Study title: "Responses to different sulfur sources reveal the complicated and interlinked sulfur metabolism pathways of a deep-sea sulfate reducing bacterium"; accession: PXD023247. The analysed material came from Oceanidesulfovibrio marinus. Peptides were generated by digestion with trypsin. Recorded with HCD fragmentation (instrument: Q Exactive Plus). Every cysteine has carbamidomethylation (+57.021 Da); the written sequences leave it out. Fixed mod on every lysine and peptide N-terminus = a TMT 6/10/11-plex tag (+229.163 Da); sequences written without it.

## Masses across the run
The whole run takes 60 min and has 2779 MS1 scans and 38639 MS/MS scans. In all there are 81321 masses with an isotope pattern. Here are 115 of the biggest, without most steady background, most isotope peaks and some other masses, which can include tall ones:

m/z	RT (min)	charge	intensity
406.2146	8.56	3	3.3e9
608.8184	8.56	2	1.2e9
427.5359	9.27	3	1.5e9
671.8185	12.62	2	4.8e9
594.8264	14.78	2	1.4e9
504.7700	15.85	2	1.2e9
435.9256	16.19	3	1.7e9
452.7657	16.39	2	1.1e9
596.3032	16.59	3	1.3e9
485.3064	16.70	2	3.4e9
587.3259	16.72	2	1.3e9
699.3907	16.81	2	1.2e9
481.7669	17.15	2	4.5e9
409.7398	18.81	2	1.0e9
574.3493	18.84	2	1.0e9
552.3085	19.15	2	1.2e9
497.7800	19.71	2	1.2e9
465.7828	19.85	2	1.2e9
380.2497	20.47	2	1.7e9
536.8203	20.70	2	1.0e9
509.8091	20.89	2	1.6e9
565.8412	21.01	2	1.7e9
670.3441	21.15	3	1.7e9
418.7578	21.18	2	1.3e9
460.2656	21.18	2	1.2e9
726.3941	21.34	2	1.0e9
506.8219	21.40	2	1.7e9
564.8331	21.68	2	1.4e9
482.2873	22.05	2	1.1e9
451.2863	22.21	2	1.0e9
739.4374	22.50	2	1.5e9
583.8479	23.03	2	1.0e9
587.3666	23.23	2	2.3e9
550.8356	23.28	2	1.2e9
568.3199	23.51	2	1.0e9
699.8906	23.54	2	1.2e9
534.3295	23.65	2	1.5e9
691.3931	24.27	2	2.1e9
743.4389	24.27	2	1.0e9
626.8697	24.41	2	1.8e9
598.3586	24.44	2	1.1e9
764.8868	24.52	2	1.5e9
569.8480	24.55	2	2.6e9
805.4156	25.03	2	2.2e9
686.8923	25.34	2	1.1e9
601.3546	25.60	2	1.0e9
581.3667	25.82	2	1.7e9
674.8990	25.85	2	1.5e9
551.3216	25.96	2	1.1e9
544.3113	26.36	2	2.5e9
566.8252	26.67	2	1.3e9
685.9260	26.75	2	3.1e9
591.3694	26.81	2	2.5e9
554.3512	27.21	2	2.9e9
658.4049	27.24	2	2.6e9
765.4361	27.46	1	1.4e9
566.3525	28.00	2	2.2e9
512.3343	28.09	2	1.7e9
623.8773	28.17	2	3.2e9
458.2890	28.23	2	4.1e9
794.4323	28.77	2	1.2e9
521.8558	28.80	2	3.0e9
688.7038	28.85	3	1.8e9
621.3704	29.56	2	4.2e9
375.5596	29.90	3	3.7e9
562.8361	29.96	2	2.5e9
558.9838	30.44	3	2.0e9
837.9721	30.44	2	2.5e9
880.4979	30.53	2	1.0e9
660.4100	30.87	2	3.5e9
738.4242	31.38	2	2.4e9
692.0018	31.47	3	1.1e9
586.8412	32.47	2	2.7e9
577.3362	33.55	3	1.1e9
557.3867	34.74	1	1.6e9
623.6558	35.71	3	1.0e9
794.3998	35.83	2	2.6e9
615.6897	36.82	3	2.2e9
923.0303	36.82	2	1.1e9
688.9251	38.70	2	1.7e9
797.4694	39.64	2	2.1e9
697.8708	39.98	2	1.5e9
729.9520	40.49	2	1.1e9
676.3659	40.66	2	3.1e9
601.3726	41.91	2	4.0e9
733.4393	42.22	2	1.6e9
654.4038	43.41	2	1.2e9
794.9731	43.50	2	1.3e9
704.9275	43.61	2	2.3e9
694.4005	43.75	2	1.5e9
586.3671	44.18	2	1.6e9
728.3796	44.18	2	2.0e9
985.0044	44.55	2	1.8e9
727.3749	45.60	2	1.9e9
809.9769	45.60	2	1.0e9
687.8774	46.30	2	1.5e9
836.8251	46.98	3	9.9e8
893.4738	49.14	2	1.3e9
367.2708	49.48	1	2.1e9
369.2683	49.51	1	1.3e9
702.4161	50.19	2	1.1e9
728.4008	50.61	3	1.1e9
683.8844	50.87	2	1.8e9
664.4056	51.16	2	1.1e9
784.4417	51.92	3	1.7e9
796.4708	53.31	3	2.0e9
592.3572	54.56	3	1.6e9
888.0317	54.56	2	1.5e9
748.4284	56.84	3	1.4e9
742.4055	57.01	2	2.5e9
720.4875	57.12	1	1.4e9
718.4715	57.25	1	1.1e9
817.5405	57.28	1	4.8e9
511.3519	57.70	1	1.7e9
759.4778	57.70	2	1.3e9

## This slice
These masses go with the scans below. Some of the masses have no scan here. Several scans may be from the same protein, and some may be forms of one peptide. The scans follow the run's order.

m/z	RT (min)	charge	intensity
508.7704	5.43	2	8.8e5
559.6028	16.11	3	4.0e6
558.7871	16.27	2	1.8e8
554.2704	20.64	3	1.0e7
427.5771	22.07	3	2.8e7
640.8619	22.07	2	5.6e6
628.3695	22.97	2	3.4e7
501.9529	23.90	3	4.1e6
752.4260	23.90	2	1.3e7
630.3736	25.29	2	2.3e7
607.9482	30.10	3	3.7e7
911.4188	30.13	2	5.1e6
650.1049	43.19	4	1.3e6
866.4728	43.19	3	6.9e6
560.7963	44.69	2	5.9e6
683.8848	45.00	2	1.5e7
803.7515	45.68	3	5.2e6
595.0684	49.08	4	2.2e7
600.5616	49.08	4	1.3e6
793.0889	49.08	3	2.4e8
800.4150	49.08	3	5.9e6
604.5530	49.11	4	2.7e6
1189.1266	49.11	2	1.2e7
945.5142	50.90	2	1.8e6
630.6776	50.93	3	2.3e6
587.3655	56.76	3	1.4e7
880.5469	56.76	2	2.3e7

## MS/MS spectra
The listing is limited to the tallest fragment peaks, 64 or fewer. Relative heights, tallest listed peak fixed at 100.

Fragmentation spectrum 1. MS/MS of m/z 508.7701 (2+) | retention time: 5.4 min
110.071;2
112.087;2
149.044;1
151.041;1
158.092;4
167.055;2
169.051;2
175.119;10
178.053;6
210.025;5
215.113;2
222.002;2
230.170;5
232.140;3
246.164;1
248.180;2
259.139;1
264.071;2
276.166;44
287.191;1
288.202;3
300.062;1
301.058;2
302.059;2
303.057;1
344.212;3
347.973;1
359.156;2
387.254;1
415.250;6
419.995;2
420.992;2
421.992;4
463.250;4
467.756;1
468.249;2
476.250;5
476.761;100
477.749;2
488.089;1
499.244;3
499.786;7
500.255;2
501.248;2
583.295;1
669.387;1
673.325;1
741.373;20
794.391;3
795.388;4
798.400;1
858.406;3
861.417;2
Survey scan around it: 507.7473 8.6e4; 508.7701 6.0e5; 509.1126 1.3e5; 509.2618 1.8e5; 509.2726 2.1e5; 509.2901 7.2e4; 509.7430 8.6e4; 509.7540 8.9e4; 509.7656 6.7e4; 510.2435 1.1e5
Putative peptide: NAPNDTR [90%]
Annotated peaks:
y2: 276.166
b5: 741.373
y1: 175.119
b2: 415.250
tag ion: 230.170
y1-NH3: 158.092
b1: 344.212
precursor-NH3 2+: 500.255
imm. R-NH3: 112.087
a2: 387.254
y2-NH3: 259.139
y6: 673.325

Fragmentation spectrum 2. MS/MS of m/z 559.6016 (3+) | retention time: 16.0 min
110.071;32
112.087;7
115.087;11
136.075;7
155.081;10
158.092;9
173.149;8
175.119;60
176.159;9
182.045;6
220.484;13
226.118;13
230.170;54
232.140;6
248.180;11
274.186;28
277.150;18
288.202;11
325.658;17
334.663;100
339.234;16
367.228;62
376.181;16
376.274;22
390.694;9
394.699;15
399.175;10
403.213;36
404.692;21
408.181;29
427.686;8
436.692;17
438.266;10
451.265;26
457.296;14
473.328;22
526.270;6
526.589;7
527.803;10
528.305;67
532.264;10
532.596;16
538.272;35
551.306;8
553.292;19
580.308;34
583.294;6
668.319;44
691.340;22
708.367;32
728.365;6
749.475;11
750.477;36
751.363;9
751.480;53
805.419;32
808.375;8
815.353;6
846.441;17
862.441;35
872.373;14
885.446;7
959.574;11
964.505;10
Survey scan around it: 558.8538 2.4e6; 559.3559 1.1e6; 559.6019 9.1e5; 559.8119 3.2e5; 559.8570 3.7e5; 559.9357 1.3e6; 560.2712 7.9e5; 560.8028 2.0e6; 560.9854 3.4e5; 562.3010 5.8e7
Putative peptide: HADDM[Oxidation]GPQEYIR [99%]
Annotated peaks:
b4 2+: 334.663
b1: 367.228
y1: 175.119
tag ion: 230.170
b4: 668.319
y6 2+: 403.213
precursor-CH4SO 3+: 538.272
y7: 862.441
y4: 580.308
imm. H: 110.071
y6: 805.419
y5: 708.367
b5 2+: 408.181
y3: 451.265
y5-NH3: 691.340
b3: 553.292
b3 2+: 277.150
b4-H2O 2+: 325.658
b6 2+: 436.692
a1: 339.234
y6-NH3 2+: 394.699
b6: 872.373
internal PQ: 226.118
y2: 288.202
internal GP: 155.081
b2: 438.266
b5-H2O 2+: 399.175
y1-NH3: 158.092
b6-H2O 2+: 427.686
b6-CH4SO: 808.375
imm. R-NH3: 112.087
imm. Y: 136.075
b5: 815.353

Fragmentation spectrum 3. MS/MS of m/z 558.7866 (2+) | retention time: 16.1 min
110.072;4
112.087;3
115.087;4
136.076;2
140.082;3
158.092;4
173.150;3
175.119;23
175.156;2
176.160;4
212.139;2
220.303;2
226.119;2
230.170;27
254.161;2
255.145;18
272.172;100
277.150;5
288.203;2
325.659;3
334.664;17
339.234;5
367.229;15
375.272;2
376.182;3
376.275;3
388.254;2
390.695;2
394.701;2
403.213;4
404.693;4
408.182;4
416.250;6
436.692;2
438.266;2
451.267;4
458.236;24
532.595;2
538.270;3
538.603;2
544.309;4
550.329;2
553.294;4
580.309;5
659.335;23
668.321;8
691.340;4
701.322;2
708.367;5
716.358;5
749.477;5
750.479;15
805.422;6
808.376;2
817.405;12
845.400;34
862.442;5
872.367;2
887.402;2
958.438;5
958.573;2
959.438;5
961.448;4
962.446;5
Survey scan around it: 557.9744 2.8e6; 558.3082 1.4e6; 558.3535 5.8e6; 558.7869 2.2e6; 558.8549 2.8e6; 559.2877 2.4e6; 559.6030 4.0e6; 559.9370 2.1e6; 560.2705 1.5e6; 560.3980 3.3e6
Putative peptide: WQDGEPR [99%]
Annotated peaks:
y2: 272.172
b5: 845.400
tag ion: 230.170
y4: 458.236
b3: 659.335
y1: 175.119
y2-NH3: 255.145
a5: 817.405
b1: 416.250
b4: 716.358
y1-NH3: 158.092
b2: 544.309
imm. R-NH3: 112.087
a1: 388.254
y2-H2O: 254.161
y6: 701.322
Apparently also in the isolation window: HADDM[Oxidation]GPQEYIR [z=3] - y2 288.203, b2 438.266, y3 451.267, b3 553.294, y4 580.309, b4 668.321, y5 708.367, y6 805.422, y7 862.442

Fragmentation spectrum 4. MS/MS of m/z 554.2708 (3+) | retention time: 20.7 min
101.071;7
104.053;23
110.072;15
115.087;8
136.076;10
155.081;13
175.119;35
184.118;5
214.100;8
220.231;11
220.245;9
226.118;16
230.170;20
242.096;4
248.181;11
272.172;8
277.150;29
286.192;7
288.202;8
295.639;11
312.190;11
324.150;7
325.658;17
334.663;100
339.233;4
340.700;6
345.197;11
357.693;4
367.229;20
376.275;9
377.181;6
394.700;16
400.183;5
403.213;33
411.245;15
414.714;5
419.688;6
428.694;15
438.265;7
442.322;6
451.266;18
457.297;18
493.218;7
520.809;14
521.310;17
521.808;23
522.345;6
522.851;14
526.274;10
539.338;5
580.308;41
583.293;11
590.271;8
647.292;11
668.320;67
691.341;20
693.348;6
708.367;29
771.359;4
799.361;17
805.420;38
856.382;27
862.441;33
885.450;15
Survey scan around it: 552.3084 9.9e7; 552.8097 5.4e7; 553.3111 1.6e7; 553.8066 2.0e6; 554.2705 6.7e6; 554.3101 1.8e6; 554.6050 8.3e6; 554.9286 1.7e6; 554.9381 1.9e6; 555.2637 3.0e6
Relative to scan 2, the neutral mass is about 15.99 Da lighter. The peaks in common include scan 2's y1, y2, y3, y4, y5, y6, y6 2+ and y7. Moved by the same mass, divided by the ion's charge: scan 2's b5 to 799.361, b5 2+ to 400.183, b6 to 856.382, b6 2+ to 428.694.
Putative peptide: HADDMGPQEYIR [99%]
Annotated peaks:
b4 2+: 334.663
b4: 668.320
y4: 580.308
y6: 805.420
y1: 175.119
y7: 862.441
y6 2+: 403.213
y5: 708.367
b3 2+: 277.150
b6: 856.382
imm. M: 104.053
tag ion: 230.170
b1: 367.229
y5-NH3: 691.341
y3: 451.266
b5: 799.361
b4-H2O 2+: 325.658
y6-NH3 2+: 394.700
internal PQ: 226.118
imm. H: 110.072
b6 2+: 428.694
internal GP: 155.081
imm. Y: 136.076
y2: 288.202
b2: 438.265
imm. Q: 101.071
b6-H2O 2+: 419.688
b1 2+: 184.118
b5 2+: 400.183
a1: 339.233

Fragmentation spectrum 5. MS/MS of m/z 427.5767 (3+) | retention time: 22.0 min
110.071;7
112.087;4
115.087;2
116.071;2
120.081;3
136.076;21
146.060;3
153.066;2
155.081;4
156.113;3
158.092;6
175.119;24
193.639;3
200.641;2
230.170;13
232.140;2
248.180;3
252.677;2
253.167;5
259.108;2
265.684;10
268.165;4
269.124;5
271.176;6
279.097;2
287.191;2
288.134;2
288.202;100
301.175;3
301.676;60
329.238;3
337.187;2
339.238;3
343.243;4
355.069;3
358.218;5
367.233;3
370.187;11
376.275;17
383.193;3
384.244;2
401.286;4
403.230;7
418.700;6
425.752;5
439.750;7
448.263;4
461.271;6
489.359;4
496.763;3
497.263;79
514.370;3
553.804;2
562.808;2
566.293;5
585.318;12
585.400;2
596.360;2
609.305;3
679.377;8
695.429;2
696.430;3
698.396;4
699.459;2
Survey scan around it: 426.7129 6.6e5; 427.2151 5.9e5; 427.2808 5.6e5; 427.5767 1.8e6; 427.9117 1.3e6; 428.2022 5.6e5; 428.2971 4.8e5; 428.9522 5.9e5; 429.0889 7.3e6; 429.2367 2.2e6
Putative peptide: RTDLYDLR [99%]
Annotated peaks:
y2: 288.202
b6 2+: 497.263
b3 2+: 301.676
y1: 175.119
imm. Y: 136.076
tag ion: 230.170
b3-NH3: 585.318
y5: 679.377
b5 2+: 439.750
y3: 403.230
y2-NH3: 271.176
y1-NH3: 158.092
y4: 566.293
b4 2+: 358.218
b4-NH3: 698.396
imm. R-NH3: 112.087
b1 2+: 193.639
internal YD: 279.097
b7 2+: 553.804

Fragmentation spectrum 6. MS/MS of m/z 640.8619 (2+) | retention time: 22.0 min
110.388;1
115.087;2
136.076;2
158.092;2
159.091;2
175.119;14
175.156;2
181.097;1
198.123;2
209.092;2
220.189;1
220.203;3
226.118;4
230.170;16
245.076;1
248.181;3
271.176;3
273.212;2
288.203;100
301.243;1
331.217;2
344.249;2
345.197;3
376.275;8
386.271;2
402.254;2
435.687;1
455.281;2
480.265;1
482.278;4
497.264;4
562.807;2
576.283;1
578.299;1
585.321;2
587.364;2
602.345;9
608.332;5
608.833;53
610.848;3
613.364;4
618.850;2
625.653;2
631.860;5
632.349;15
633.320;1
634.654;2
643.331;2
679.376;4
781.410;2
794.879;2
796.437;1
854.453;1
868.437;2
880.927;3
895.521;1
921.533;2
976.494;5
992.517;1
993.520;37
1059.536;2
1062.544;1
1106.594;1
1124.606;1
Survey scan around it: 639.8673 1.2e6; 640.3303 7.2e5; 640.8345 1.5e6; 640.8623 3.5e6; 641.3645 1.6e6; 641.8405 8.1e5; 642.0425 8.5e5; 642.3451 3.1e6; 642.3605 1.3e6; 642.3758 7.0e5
The same neutral mass as scan 5, in a different charge state and at about the same time. Shared peaks include scan 5's b6 2+, y1, y2 and y5.
Putative peptide: RTDLYDLR [85%]
Annotated peaks:
y2: 288.203
b6: 993.520
tag ion: 230.170
precursor-NH3 2+: 632.349
y1: 175.119
b3: 602.345
precursor-H2O 2+: 631.860
b6-NH3: 976.494
y5: 679.376
b6 2+: 497.264
y2-NH3: 271.176
b1: 386.271
b3-NH3: 585.321
y1-NH3: 158.092
imm. Y: 136.076
b7: 1106.594

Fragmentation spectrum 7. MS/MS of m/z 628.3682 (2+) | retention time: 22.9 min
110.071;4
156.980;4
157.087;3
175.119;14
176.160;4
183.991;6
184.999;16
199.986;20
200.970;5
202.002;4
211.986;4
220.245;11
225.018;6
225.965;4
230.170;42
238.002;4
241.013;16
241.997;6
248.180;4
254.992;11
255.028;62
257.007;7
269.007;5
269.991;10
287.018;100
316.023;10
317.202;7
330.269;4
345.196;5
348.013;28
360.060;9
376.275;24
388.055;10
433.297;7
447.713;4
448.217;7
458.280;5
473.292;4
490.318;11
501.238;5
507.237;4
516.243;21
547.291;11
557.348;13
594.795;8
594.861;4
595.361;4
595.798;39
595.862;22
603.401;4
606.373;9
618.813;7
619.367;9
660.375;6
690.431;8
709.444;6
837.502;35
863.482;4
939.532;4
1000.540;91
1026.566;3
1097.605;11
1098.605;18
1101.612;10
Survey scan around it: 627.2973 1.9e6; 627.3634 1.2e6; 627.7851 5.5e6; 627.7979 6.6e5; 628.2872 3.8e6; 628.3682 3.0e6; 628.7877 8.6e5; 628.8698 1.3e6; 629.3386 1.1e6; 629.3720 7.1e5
Putative peptide: STELYGK [90%]
Annotated peaks:
tag ion: 230.170
y1: 376.275
b3: 547.291
precursor-H2O 2+: 619.367
b1: 317.202
y2: 433.297
b4: 660.375
y4: 709.444
y6: 939.532

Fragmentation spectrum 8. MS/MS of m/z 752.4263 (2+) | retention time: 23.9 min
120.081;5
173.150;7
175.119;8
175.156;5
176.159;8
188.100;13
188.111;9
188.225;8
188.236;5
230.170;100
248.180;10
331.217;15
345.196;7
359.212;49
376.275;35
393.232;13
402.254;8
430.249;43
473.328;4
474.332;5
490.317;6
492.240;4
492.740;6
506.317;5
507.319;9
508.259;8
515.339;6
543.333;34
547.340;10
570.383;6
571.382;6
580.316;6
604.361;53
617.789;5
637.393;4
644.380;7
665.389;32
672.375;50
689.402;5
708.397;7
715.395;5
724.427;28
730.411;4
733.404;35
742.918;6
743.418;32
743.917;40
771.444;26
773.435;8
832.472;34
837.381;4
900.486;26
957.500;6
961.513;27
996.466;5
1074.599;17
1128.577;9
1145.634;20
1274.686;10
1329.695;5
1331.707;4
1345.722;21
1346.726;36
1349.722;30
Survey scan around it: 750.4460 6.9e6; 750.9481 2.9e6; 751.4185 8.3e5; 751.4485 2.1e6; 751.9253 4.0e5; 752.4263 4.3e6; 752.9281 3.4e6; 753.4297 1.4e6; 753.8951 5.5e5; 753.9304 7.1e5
Putative peptide: EALEVEGGNK [99%]
Annotated peaks:
tag ion: 230.170
y4: 604.361
b4: 672.375
b1: 359.212
b2: 430.249
precursor-NH3 2+: 743.917
y1: 376.275
y5: 733.404
y6: 832.472
b3: 543.333
precursor-H2O 2+: 743.418
y7: 961.513
b5: 771.444
b6: 900.486
y9: 1145.634
y8: 1074.599
a1: 331.217
y3: 547.340
b9: 1128.577
a2: 402.254
a4: 644.380
y2: 490.317
a3: 515.339
b7: 957.500
y5-H2O: 715.395

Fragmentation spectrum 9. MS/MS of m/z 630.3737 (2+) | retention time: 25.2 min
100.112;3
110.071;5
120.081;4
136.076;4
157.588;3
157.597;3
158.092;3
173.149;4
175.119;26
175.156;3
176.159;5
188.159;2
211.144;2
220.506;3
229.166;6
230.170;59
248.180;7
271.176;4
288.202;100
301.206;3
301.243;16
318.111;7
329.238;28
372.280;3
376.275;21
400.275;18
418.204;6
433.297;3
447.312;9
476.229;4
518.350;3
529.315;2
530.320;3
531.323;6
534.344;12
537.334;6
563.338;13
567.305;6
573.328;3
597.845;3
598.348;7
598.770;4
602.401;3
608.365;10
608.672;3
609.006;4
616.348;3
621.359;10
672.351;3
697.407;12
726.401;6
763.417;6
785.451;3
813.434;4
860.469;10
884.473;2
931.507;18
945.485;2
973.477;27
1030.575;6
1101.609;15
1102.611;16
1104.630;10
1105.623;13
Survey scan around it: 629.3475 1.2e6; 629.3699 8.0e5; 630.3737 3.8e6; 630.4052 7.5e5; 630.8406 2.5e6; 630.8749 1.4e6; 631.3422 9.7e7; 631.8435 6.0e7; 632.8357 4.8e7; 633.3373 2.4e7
Putative peptide: VAYYSAK [99%]
Annotated peaks:
tag ion: 230.170
b1: 329.238
y1: 376.275
b2: 400.275
y6: 931.507
a1: 301.243
b3: 563.338
y3: 534.344
y4: 697.407
y5: 860.469
y2: 447.312
b4: 726.401
b5: 813.434
imm. Y: 136.076
a2: 372.280
b6: 884.473

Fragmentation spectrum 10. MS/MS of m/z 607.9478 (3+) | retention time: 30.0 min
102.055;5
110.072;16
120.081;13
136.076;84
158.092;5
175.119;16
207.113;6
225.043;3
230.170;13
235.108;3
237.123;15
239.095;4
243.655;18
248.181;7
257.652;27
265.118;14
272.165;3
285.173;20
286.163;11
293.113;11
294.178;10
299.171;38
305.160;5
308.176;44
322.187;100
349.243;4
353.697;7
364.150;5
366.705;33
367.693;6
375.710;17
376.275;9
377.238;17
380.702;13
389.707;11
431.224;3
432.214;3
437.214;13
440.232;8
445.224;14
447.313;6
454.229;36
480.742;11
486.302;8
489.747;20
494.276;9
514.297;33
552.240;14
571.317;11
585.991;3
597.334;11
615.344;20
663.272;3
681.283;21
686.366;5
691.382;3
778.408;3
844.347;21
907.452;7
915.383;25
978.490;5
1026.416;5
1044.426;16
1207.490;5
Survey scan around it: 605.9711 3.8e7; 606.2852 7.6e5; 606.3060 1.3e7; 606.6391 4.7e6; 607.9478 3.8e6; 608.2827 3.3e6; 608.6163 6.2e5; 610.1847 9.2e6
Putative peptide: FHTYEAYEDDFR [99%]
Annotated peaks:
y2: 322.187
imm. Y: 136.076
b3 2+: 308.176
b3-H2O 2+: 299.171
b5 2+: 454.229
b2: 514.297
b2 2+: 257.652
y7: 915.383
y6: 844.347
y5: 681.283
b6 2+: 489.747
b3: 615.344
b1: 377.238
y8: 1044.426
y1: 175.119
imm. H: 110.072
internal TY-CO: 237.123
internal TY: 265.118
b5-H2O 2+: 445.224
y4: 552.240
y3: 437.214
b4-H2O 2+: 380.702
tag ion: 230.170
imm. F: 120.081
b6-H2O 2+: 480.742
b3-H2O: 597.334
internal YE: 293.113
b4 2+: 389.707
a2: 486.302
b5: 907.452
internal AY-CO: 207.113
y2-NH3: 305.160
internal YEA: 364.150
imm. E: 102.055
y8-H2O: 1026.416
y1-NH3: 158.092
b6: 978.490
y9: 1207.490
a1: 349.243
y5-H2O: 663.272
internal AY: 235.108
b4: 778.408

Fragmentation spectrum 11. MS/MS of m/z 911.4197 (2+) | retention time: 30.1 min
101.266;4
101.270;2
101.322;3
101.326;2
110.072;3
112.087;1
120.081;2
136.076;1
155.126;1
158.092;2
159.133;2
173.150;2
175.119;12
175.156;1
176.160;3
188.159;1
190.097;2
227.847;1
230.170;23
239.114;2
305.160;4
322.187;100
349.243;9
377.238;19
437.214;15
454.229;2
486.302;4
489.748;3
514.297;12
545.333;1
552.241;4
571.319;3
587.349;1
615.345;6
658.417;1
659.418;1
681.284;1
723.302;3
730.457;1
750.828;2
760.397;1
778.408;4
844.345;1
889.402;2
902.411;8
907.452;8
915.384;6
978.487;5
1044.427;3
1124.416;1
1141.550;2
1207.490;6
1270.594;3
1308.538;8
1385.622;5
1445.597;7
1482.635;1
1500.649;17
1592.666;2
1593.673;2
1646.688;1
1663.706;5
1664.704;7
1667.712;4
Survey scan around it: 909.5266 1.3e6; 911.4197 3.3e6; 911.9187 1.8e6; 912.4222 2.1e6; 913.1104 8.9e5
The same neutral mass as scan 10, at another charge and at about the same time. Shared peaks include scan 10's y2, y3, y4, y5, y6, y7, y8 and y9.
Putative peptide: FHTYEAYEDDFR [99%]
Annotated peaks:
y2: 322.187
tag ion: 230.170
b1: 377.238
b10: 1500.649
y3: 437.214
y1: 175.119
b2: 514.297
a1: 349.243
b5: 907.452
precursor-H2O 2+: 902.411
y10: 1308.538
y11: 1445.597
y9: 1207.490
b3: 615.345
y7: 915.384
b9: 1385.622
b6: 978.487
y2-NH3: 305.160
b4: 778.408
a2: 486.302
y4: 552.241
imm. H: 110.072
b6 2+: 489.748
b8: 1270.594
y11 2+: 723.302
y8: 1044.427
imm. F: 120.081
b7: 1141.550
y1-NH3: 158.092
b10 2+: 750.828
internal HT: 239.114
y6: 844.345
b10-H2O: 1482.635
b4-H2O: 760.397
imm. Y: 136.076
a3: 587.349
y5: 681.284
imm. R-NH3: 112.087

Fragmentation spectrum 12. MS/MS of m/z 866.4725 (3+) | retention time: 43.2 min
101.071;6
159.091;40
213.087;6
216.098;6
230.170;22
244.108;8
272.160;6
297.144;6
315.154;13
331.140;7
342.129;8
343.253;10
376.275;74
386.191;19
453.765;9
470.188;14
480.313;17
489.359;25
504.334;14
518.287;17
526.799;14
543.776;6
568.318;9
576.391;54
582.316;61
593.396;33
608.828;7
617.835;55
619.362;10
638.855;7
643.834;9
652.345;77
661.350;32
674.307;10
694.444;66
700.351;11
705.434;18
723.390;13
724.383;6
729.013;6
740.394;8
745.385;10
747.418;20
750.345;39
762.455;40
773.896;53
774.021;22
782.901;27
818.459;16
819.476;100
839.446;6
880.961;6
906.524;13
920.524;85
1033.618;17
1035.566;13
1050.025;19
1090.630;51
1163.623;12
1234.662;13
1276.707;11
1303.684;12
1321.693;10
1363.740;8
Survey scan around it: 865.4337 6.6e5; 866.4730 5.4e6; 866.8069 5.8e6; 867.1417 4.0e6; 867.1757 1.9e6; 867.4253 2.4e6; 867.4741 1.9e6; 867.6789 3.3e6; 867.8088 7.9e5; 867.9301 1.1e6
Putative peptide: LHITPDEQASWGLTGGESLK [99%]
Annotated peaks:
y6: 819.476
y7: 920.524
b10-H2O 2+: 652.345
y1: 376.275
b4: 694.444
b8 2+: 582.316
b9 2+: 617.835
y3: 576.391
b12-H2O 2+: 773.896
y9: 1090.630
y5: 762.455
imm. W: 159.091
b3: 593.396
b10 2+: 661.350
b12 2+: 782.901
y2: 489.359
tag ion: 230.170
y4: 705.434
b7 2+: 518.287
b2: 480.313
internal PDEQ: 470.188
b6: 906.524
b9: 1234.662
b7: 1035.566
b8: 1163.623
b10-H2O: 1303.684
y10: 1276.707
b11-H2O 2+: 745.385
b1: 343.253
b10: 1321.693
b6 2+: 453.765
y11: 1363.740
internal WG: 244.108
internal PDE: 342.129
b9-H2O 2+: 608.828
y10 2+: 638.855
internal SWG: 331.140
imm. Q: 101.071
b14-H2O 2+: 880.961
internal PD: 213.087
internal GLT: 272.160
b13 2+: 839.446
internal TGG: 216.098

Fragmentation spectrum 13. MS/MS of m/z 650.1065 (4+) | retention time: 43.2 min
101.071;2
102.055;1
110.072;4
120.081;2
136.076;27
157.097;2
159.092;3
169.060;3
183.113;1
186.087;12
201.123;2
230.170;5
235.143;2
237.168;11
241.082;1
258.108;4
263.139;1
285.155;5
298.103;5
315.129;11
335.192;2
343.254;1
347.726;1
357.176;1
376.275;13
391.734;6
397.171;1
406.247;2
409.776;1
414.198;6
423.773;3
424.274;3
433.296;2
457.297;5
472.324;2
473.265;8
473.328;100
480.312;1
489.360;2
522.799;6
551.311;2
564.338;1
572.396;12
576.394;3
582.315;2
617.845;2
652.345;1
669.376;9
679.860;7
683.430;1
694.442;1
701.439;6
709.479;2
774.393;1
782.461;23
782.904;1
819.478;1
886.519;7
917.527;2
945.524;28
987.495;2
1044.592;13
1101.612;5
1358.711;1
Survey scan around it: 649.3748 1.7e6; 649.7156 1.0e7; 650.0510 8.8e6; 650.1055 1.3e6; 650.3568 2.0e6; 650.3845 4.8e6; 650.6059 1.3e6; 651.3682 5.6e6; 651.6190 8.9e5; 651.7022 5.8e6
The same neutral mass as scan 12, at another charge and at about the same time. Recurring here: scan 12's b2, b4, b8 2+, b12 2+, y1, y2, y3 and y6.
Putative peptide: LHITPDEQASWGLTGGESLK [90%]
Annotated peaks:
y1: 376.275
tag ion: 230.170
imm. H: 110.072
y3: 576.394
imm. W: 159.092
imm. Q: 101.071
y2: 489.360
b8 2+: 582.315
b12-NH3 2+: 774.393
b4: 694.442
b10-H2O 2+: 652.345
imm. E: 102.055
b4 2+: 347.726
b2: 480.312
y6: 819.478
b1: 343.254
b12 2+: 782.904

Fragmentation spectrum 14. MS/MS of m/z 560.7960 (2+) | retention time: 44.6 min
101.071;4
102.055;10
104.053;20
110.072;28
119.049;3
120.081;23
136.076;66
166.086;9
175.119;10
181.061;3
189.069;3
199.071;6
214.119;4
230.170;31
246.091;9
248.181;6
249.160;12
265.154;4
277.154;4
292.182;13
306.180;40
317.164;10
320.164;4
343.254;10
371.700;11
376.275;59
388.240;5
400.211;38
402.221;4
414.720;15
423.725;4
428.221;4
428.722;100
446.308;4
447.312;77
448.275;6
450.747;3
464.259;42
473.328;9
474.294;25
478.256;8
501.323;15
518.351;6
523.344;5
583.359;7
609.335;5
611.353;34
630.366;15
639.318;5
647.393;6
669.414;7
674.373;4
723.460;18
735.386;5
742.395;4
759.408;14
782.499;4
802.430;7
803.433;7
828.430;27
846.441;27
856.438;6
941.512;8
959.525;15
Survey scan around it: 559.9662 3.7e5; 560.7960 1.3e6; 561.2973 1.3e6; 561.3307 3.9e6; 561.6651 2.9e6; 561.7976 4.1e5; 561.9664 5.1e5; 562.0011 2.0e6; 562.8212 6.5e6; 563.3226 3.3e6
Putative peptide: LMHMGGVF [99%]
Annotated peaks:
b6 2+: 428.722
b5 2+: 400.211
b3: 611.353
tag ion: 230.170
imm. H: 110.072
b2: 474.294
imm. F: 120.081
imm. M: 104.053
b4 2+: 371.700
b1: 343.254
internal MGG: 246.091
y1: 166.086
b7 2+: 478.256
a3: 583.359
b6: 856.438
y2: 265.154
b4: 742.395
internal GGV: 214.119

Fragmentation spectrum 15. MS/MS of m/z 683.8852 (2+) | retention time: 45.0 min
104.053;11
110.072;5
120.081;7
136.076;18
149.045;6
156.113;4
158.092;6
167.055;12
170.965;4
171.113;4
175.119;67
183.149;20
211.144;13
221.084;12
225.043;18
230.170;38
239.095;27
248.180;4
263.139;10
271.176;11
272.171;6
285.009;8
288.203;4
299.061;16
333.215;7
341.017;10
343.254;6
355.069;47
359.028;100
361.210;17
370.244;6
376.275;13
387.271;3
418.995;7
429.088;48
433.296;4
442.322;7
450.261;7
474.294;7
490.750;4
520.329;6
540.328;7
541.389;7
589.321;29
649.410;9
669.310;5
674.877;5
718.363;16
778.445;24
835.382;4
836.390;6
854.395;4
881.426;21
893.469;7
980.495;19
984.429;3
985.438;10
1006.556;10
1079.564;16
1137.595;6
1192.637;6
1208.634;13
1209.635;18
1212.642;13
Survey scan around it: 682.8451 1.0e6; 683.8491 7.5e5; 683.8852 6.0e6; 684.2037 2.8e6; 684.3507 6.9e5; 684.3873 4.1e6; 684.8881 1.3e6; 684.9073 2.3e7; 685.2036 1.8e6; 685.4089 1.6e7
Putative peptide: MLDEYVVLR [99%]
Annotated peaks:
y1: 175.119
tag ion: 230.170
b3: 589.321
y6: 778.445
b5: 881.426
b6: 980.495
imm. Y: 136.076
b1: 361.210
b7: 1079.564
b4: 718.363
y2-NH3: 271.176
imm. M: 104.053
y8: 1006.556
a1: 333.215
y7: 893.469
b2: 474.294
y1-NH3: 158.092
y3-NH3: 370.244
b8: 1192.637
precursor-H2O 2+: 674.877
y2: 288.203
y3: 387.271

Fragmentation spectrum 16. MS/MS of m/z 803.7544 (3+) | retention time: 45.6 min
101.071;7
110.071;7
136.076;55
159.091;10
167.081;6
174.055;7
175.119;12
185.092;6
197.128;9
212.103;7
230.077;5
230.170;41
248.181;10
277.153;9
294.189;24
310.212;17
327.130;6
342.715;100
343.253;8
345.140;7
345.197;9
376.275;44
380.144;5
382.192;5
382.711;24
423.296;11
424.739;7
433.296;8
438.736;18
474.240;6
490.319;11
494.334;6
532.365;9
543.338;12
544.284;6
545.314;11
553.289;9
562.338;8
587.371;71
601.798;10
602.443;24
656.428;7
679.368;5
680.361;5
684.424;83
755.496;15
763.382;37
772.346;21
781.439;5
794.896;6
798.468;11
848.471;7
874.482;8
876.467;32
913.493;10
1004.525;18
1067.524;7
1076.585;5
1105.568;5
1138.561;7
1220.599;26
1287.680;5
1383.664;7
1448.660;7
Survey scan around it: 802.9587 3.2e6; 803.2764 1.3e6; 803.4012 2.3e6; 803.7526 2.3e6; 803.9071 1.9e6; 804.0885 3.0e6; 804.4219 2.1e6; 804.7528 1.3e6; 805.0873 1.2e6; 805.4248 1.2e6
Putative peptide: SLDW[Dioxidation]IQTDYLDNPPNK [90%]
Annotated peaks:
y4 2+: 342.715
y4: 684.424
y3: 587.371
imm. Y: 136.076
y1: 376.275
tag ion: 230.170
b4: 763.382
b5: 876.467
b8: 1220.599
y3 2+: 294.189
b6: 1004.525
b3: 545.314
y2: 490.319
y5: 798.468
y6: 913.493
imm. W: 159.091
internal YL: 277.153
internal QTD: 345.140
b9: 1383.664
a5: 848.471
imm. Q: 101.071
internal NP: 212.103
internal DNP: 327.130
internal DN: 230.077
internal TDY: 380.144
y5-NH3: 781.439
b7: 1105.568

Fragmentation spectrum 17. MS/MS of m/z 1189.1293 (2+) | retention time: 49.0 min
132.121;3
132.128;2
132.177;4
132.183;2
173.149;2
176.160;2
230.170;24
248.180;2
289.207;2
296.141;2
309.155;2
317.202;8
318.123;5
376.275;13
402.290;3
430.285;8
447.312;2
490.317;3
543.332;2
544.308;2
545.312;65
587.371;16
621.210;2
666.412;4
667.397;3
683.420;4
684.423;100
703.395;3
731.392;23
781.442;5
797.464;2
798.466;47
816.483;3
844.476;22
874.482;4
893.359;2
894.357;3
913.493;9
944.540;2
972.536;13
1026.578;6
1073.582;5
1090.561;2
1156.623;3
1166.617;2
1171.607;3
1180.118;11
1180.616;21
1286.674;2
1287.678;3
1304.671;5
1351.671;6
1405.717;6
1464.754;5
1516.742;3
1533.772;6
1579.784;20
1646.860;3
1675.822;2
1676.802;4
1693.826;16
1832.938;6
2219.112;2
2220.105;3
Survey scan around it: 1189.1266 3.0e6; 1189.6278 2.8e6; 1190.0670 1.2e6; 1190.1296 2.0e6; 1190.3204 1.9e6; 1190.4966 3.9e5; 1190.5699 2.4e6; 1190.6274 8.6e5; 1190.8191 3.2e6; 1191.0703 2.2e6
Compared with scan 16, the neutral mass is about 32.00 Da lighter. Recurring here: that scan's b3, y1, y2, y3, y4, y5 and y6. Shifted by that mass: scan 16's b4 to 731.392, b5 to 844.476, b6 to 972.536, b7 to 1073.582, b9 to 1351.671.
Putative peptide: SLDWIQTDYLDNPPNK [99%]
Annotated peaks:
y4: 684.423
b3: 545.312
y5: 798.466
tag ion: 230.170
b4: 731.392
b5: 844.476
precursor-NH3 2+: 1180.616
b11: 1579.784
b12: 1693.826
y3: 587.371
y1: 376.275
b6: 972.536
precursor-H2O 2+: 1180.118
y6: 913.493
b2: 430.285
b1: 317.202
b9: 1351.671
y13: 1832.938
y11: 1533.772
y10: 1405.717
y7: 1026.578
y5-NH3: 781.442
b10: 1464.754
b7: 1073.582
y9: 1304.671
y4-H2O: 666.412
b12-NH3: 1676.802
y12: 1646.860
a5: 816.483
a2: 402.290
a4: 703.395
y2: 490.317
y11-NH3: 1516.742
y4-NH3: 667.397
a6: 944.540
internal NPP: 309.155
a1: 289.207
b12-H2O: 1675.822

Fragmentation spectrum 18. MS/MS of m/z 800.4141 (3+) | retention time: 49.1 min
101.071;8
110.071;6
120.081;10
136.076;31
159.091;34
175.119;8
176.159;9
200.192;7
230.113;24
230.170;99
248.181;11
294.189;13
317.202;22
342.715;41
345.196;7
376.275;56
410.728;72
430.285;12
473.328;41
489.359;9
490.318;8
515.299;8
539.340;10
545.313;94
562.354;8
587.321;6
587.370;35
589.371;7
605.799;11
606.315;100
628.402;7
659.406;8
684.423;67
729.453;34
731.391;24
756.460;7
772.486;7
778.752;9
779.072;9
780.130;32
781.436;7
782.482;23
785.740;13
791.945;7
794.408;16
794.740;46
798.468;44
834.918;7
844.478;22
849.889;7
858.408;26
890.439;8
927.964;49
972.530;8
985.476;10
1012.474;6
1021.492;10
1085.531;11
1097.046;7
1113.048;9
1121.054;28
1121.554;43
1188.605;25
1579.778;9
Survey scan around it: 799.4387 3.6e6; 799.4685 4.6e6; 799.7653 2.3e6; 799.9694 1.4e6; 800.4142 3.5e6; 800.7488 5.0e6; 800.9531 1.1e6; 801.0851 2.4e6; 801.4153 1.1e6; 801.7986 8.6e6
Relative to scan 17, this peptide measures about 21.98 Da heavier. Shared peaks include that scan's b4, b5, b6, y1, y2, y3, y4 and y5.
Putative peptide: SLDWIQTDYLDNPPNK + a sodium ion in place of a proton (+21.982 Da) (site open) [90%]
Annotated peaks:
y8 2+: 606.315
tag ion: 230.170
b3: 545.313
y4: 684.423
y1: 376.275
y13 2+: 927.964
precursor-NH3 3+: 794.740
y5: 798.468
y4 2+: 342.715
y3: 587.370
imm. W: 159.091
imm. Y: 136.076
b8: 1188.605
internal QT: 230.113
b4: 731.391
b1: 317.202
b5: 844.478
precursor-H2O 3+: 794.408
y3 2+: 294.189
b2: 430.285
y14 2+: 985.476
imm. Q: 101.071
b6: 972.530
y2: 490.318
y12 2+: 834.918
y5-NH3: 781.436

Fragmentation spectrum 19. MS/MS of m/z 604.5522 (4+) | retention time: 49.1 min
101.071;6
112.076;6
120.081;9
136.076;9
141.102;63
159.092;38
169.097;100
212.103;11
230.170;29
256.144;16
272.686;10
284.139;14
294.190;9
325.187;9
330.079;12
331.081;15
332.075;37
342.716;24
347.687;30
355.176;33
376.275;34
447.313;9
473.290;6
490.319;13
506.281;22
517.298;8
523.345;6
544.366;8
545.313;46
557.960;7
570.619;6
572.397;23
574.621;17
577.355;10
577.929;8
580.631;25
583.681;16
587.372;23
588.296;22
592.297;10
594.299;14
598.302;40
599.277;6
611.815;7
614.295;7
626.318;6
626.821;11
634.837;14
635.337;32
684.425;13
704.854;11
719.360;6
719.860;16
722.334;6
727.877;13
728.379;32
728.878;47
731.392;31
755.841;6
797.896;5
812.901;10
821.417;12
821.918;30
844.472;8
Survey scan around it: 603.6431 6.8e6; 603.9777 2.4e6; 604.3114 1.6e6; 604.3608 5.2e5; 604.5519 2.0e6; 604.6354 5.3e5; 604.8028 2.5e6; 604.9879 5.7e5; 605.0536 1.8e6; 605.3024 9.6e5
Relative to scan 17, the neutral mass is about 37.94 Da heavier. The peaks in common include scan 17's b3, b4, b5, y1, y2, y3 and y4.
Putative peptide: SLDWIQTDYLDNPPNK with a calcium ion in place of two protons (+37.947 Da) (unlocalised) [90%]
Annotated peaks:
b3: 545.313
imm. W: 159.092
y1: 376.275
b4: 731.392
tag ion: 230.170
y4 2+: 342.716
y3: 587.372
y2: 490.319
y4: 684.425
y3 2+: 294.190
imm. Y: 136.076
b5: 844.472
y8 2+: 614.295
imm. Q: 101.071
y10 2+: 722.334
y2-NH3: 473.290

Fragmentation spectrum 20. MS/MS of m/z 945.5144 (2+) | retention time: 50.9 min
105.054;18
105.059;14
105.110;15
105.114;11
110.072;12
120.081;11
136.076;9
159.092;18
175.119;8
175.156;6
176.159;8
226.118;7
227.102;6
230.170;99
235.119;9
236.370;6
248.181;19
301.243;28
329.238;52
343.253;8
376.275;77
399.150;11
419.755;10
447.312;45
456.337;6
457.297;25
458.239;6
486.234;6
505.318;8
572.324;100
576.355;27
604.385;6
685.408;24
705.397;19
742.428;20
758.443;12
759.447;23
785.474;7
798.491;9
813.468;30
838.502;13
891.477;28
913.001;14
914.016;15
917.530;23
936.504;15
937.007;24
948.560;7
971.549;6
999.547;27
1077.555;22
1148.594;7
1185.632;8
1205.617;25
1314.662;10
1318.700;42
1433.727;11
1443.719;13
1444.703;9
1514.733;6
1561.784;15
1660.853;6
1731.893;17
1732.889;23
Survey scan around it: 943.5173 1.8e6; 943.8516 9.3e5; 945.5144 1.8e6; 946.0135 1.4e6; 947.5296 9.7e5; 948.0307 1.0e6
Putative peptide: VQDLGAWWEEAK [99%]
Annotated peaks:
b3: 572.324
tag ion: 230.170
y1: 376.275
b1: 329.238
y2: 447.312
y9: 1318.700
b6: 813.468
a1: 301.243
y5: 891.477
y3: 576.355
b7: 999.547
b2: 457.297
y8: 1205.617
precursor-H2O 2+ iso1: 937.007
b4: 685.408
y6: 1077.555
b5: 742.428
y4: 705.397
imm. W: 159.092
precursor-H2O 2+: 936.504
y11: 1561.784
b10: 1443.719
y10: 1433.727
b9: 1314.662
b8: 1185.632
a6: 785.474
y7: 1148.594
a7: 971.549

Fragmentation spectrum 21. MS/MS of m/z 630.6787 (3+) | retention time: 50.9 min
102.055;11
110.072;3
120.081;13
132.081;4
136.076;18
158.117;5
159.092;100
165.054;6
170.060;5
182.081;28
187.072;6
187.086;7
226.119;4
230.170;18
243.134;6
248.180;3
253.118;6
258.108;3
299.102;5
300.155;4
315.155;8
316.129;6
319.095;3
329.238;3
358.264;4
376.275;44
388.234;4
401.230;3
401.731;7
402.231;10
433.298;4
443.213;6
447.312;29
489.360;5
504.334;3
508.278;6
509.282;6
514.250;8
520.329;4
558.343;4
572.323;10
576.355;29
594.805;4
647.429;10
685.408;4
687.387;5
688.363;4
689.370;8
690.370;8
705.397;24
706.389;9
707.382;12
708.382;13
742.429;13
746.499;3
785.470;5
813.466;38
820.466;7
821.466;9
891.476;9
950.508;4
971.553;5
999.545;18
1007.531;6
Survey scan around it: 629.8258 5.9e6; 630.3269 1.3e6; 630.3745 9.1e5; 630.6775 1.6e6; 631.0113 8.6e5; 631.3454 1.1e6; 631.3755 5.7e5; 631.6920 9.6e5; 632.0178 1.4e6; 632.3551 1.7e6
Same neutral mass as scan 20, at another charge and at about the same time. Recurring here: scan 20's b5, b6, b7, y1, y2, y3, y4 and y5.
Putative peptide: VQDLGAWWEEAK [99%]
Annotated peaks:
imm. W: 159.092
y1: 376.275
b6: 813.466
y3: 576.355
y2: 447.312
y4: 705.397
b7: 999.545
tag ion: 230.170
b5: 742.429
imm. E: 102.055
b3: 572.323
y5: 891.476
internal WE: 316.129
a6: 785.470
a7: 971.553
y4-H2O: 687.387
y3-H2O: 558.343
y1-H2O: 358.264
b4: 685.408
b1: 329.238

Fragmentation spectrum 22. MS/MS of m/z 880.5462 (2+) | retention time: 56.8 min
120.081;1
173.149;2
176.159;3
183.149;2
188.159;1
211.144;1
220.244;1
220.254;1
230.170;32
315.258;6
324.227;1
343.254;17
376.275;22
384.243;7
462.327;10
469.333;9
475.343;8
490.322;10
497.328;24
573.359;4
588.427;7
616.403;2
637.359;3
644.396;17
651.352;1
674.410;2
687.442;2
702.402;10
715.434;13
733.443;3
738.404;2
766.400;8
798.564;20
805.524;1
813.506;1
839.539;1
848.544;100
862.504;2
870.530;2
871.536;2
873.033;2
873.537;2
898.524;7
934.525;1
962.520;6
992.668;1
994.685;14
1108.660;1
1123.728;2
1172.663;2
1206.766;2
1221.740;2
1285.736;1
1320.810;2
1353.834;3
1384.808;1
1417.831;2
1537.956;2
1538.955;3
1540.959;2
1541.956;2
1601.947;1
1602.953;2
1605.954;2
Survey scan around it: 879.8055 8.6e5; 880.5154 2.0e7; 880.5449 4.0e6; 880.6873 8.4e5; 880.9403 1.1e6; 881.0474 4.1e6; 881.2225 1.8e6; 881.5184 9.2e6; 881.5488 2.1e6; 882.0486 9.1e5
Putative peptide: LFM[Oxidation]EPVPILVK [99%]
Annotated peaks:
precursor-CH4SO 2+: 848.544
tag ion: 230.170
y1: 376.275
y5: 798.564
b1: 343.254
y7: 994.685
b4-CH4SO: 702.402
b2: 490.322
a2: 462.327
y2: 475.343
b4: 766.400
y3: 588.427
b6-CH4SO: 898.524
a1: 315.258
b6: 962.520
b3-CH4SO: 573.359
b3: 637.359
y10-CH4SO: 1353.834
y9-CH4SO: 1206.766
precursor-H2O 2+: 871.536
a4: 738.404
y8: 1123.728
b10-CH4SO: 1320.810
b9-CH4SO: 1221.740
b8: 1172.663
y10: 1417.831
a6: 934.525
b10: 1384.808
b9: 1285.736
imm. F: 120.081
internal PIL: 324.227
b8-CH4SO: 1108.660

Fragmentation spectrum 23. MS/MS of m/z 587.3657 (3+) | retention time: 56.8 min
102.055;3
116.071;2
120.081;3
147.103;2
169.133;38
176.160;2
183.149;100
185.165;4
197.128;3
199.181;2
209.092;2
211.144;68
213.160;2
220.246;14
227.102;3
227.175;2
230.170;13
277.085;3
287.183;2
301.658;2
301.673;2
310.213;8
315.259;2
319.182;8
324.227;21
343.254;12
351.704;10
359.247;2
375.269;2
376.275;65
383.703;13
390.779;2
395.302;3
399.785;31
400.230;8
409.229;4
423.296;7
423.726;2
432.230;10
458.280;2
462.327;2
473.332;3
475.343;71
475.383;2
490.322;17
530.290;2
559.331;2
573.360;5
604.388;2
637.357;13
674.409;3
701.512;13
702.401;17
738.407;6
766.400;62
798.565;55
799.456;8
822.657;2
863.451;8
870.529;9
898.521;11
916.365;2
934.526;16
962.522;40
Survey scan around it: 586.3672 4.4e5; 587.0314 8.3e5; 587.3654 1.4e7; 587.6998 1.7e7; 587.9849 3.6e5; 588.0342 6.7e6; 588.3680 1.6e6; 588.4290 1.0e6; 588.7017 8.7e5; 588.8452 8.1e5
Same neutral mass as scan 22, at another charge and at about the same time. Recurring here: scan 22's b1, b2, b3, b4, b6, y1, y2 and y5.
Putative peptide: LFM[Oxidation]EPVPILVK [99%]
Annotated peaks:
internal PI-CO: 183.149
y2: 475.343
internal PI: 211.144
y1: 376.275
b4: 766.400
y5: 798.565
b6: 962.522
internal PV-CO: 169.133
y5 2+: 399.785
internal PIL: 324.227
b2: 490.322
b4-CH4SO: 702.401
a6: 934.526
b3: 637.357
tag ion: 230.170
y4: 701.512
b1: 343.254
b6-CH4SO: 898.521
b5: 863.451
internal VPI: 310.213
b5-CH4SO: 799.456
internal VPIL: 423.296
a4: 738.407
b3-CH4SO: 573.360
internal LV-CO: 185.165
internal PV: 197.128
internal EP: 227.102
imm. E: 102.055
imm. F: 120.081
internal M[Oxidation]E: 277.085
internal IL-CO: 199.181
internal LV: 213.160
a2: 462.327
internal EP-H2O: 209.092
internal IL: 227.175
y1-NH3: 359.247
a1: 315.259

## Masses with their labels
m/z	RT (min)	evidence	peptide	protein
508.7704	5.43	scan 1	NAPNDTR	Menaquinol oxidoreductase (A0A6P1ZDW8)
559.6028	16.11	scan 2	HADDM[Oxidation]GPQEYIR	GNAT family N-acetyltransferase (A0ABX6NKE5)
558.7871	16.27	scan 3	WQDGEPR	Menaquinol oxidoreductase (A0A6P1ZDW8)
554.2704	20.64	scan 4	HADDMGPQEYIR	GNAT family N-acetyltransferase (A0ABX6NKE5)
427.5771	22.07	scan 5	RTDLYDLR	GNAT family N-acetyltransferase (A0ABX6NKE5)
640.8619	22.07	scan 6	RTDLYDLR	GNAT family N-acetyltransferase (A0ABX6NKE5)
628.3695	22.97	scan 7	STELYGK	SPOR domain-containing protein (A0ABX6NEC2)
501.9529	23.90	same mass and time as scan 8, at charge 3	EALEVEGGNK	SPOR domain-containing protein (A0ABX6NEC2)
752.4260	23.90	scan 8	EALEVEGGNK	SPOR domain-containing protein (A0ABX6NEC2)
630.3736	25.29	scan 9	VAYYSAK	Menaquinol oxidoreductase (A0A6P1ZDW8)
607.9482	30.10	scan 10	FHTYEAYEDDFR	Menaquinol oxidoreductase (A0A6P1ZDW8)
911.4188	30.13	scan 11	FHTYEAYEDDFR	Menaquinol oxidoreductase (A0A6P1ZDW8)
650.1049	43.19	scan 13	LHITPDEQASWGLTGGESLK	GNAT family N-acetyltransferase (A0ABX6NKE5)
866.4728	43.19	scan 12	LHITPDEQASWGLTGGESLK	GNAT family N-acetyltransferase (A0ABX6NKE5)
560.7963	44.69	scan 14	LMHMGGVF	Menaquinol oxidoreductase (A0A6P1ZDW8)
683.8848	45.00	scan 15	MLDEYVVLR	mqnD
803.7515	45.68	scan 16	SLDW[Dioxidation]IQTDYLDNPPNK	Menaquinol oxidoreductase (A0A6P1ZDW8)
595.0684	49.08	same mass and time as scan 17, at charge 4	SLDWIQTDYLDNPPNK	Menaquinol oxidoreductase (A0A6P1ZDW8)
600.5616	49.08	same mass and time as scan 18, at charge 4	SLDWIQTDYLDNPPNK with a sodium ion in place of a proton (+21.982 Da); the site is not settled	Menaquinol oxidoreductase (A0A6P1ZDW8)
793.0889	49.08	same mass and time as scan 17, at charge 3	SLDWIQTDYLDNPPNK	Menaquinol oxidoreductase (A0A6P1ZDW8)
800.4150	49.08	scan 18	SLDWIQTDYLDNPPNK and a sodium ion in place of a proton (+21.982 Da), position not fixed by the fragments	Menaquinol oxidoreductase (A0A6P1ZDW8)
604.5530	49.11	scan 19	SLDWIQTDYLDNPPNK, carrying a calcium ion in place of two protons (+37.947 Da) at an undetermined site	Menaquinol oxidoreductase (A0A6P1ZDW8)
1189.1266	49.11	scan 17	SLDWIQTDYLDNPPNK	Menaquinol oxidoreductase (A0A6P1ZDW8)
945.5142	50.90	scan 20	VQDLGAWWEEAK	mqnD
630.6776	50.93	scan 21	VQDLGAWWEEAK	mqnD
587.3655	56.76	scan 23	LFM[Oxidation]EPVPILVK	Menaquinol oxidoreductase (A0A6P1ZDW8)
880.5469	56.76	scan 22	LFM[Oxidation]EPVPILVK	Menaquinol oxidoreductase (A0A6P1ZDW8)

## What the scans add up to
- Scans 1, 3, 9, 10, 11, 14, 16, 17, 18, 19, 22 and 23: 7 peptides of Menaquinol oxidoreductase (DQK91_17335, A0A6P1ZDW8). These scans cover residues 70-85, 112-125, 148-158, 275-282, 288-294 and 308-319 of its 344 residues.
- Scans 2, 4, 5, 6, 12 and 13: 3 peptides of GNAT family N-acetyltransferase (E8L03_20065, A0ABX6NKE5). These scans cover residues 150-161, 343-362 and 500-507 of its 511 residues.
- Scans 7 and 8: 2 peptides of SPOR domain-containing protein (E8L03_05480, A0ABX6NEC2). These scans cover residues 136-142 and 307-316 of its 605 residues.
- Scans 15, 20 and 21: 2 peptides of 1,4-dihydroxy-6-naphtoate synthase (mqnD, A0ABX6NHB3). These scans cover residues 68-76 and 173-184 of its 286 residues.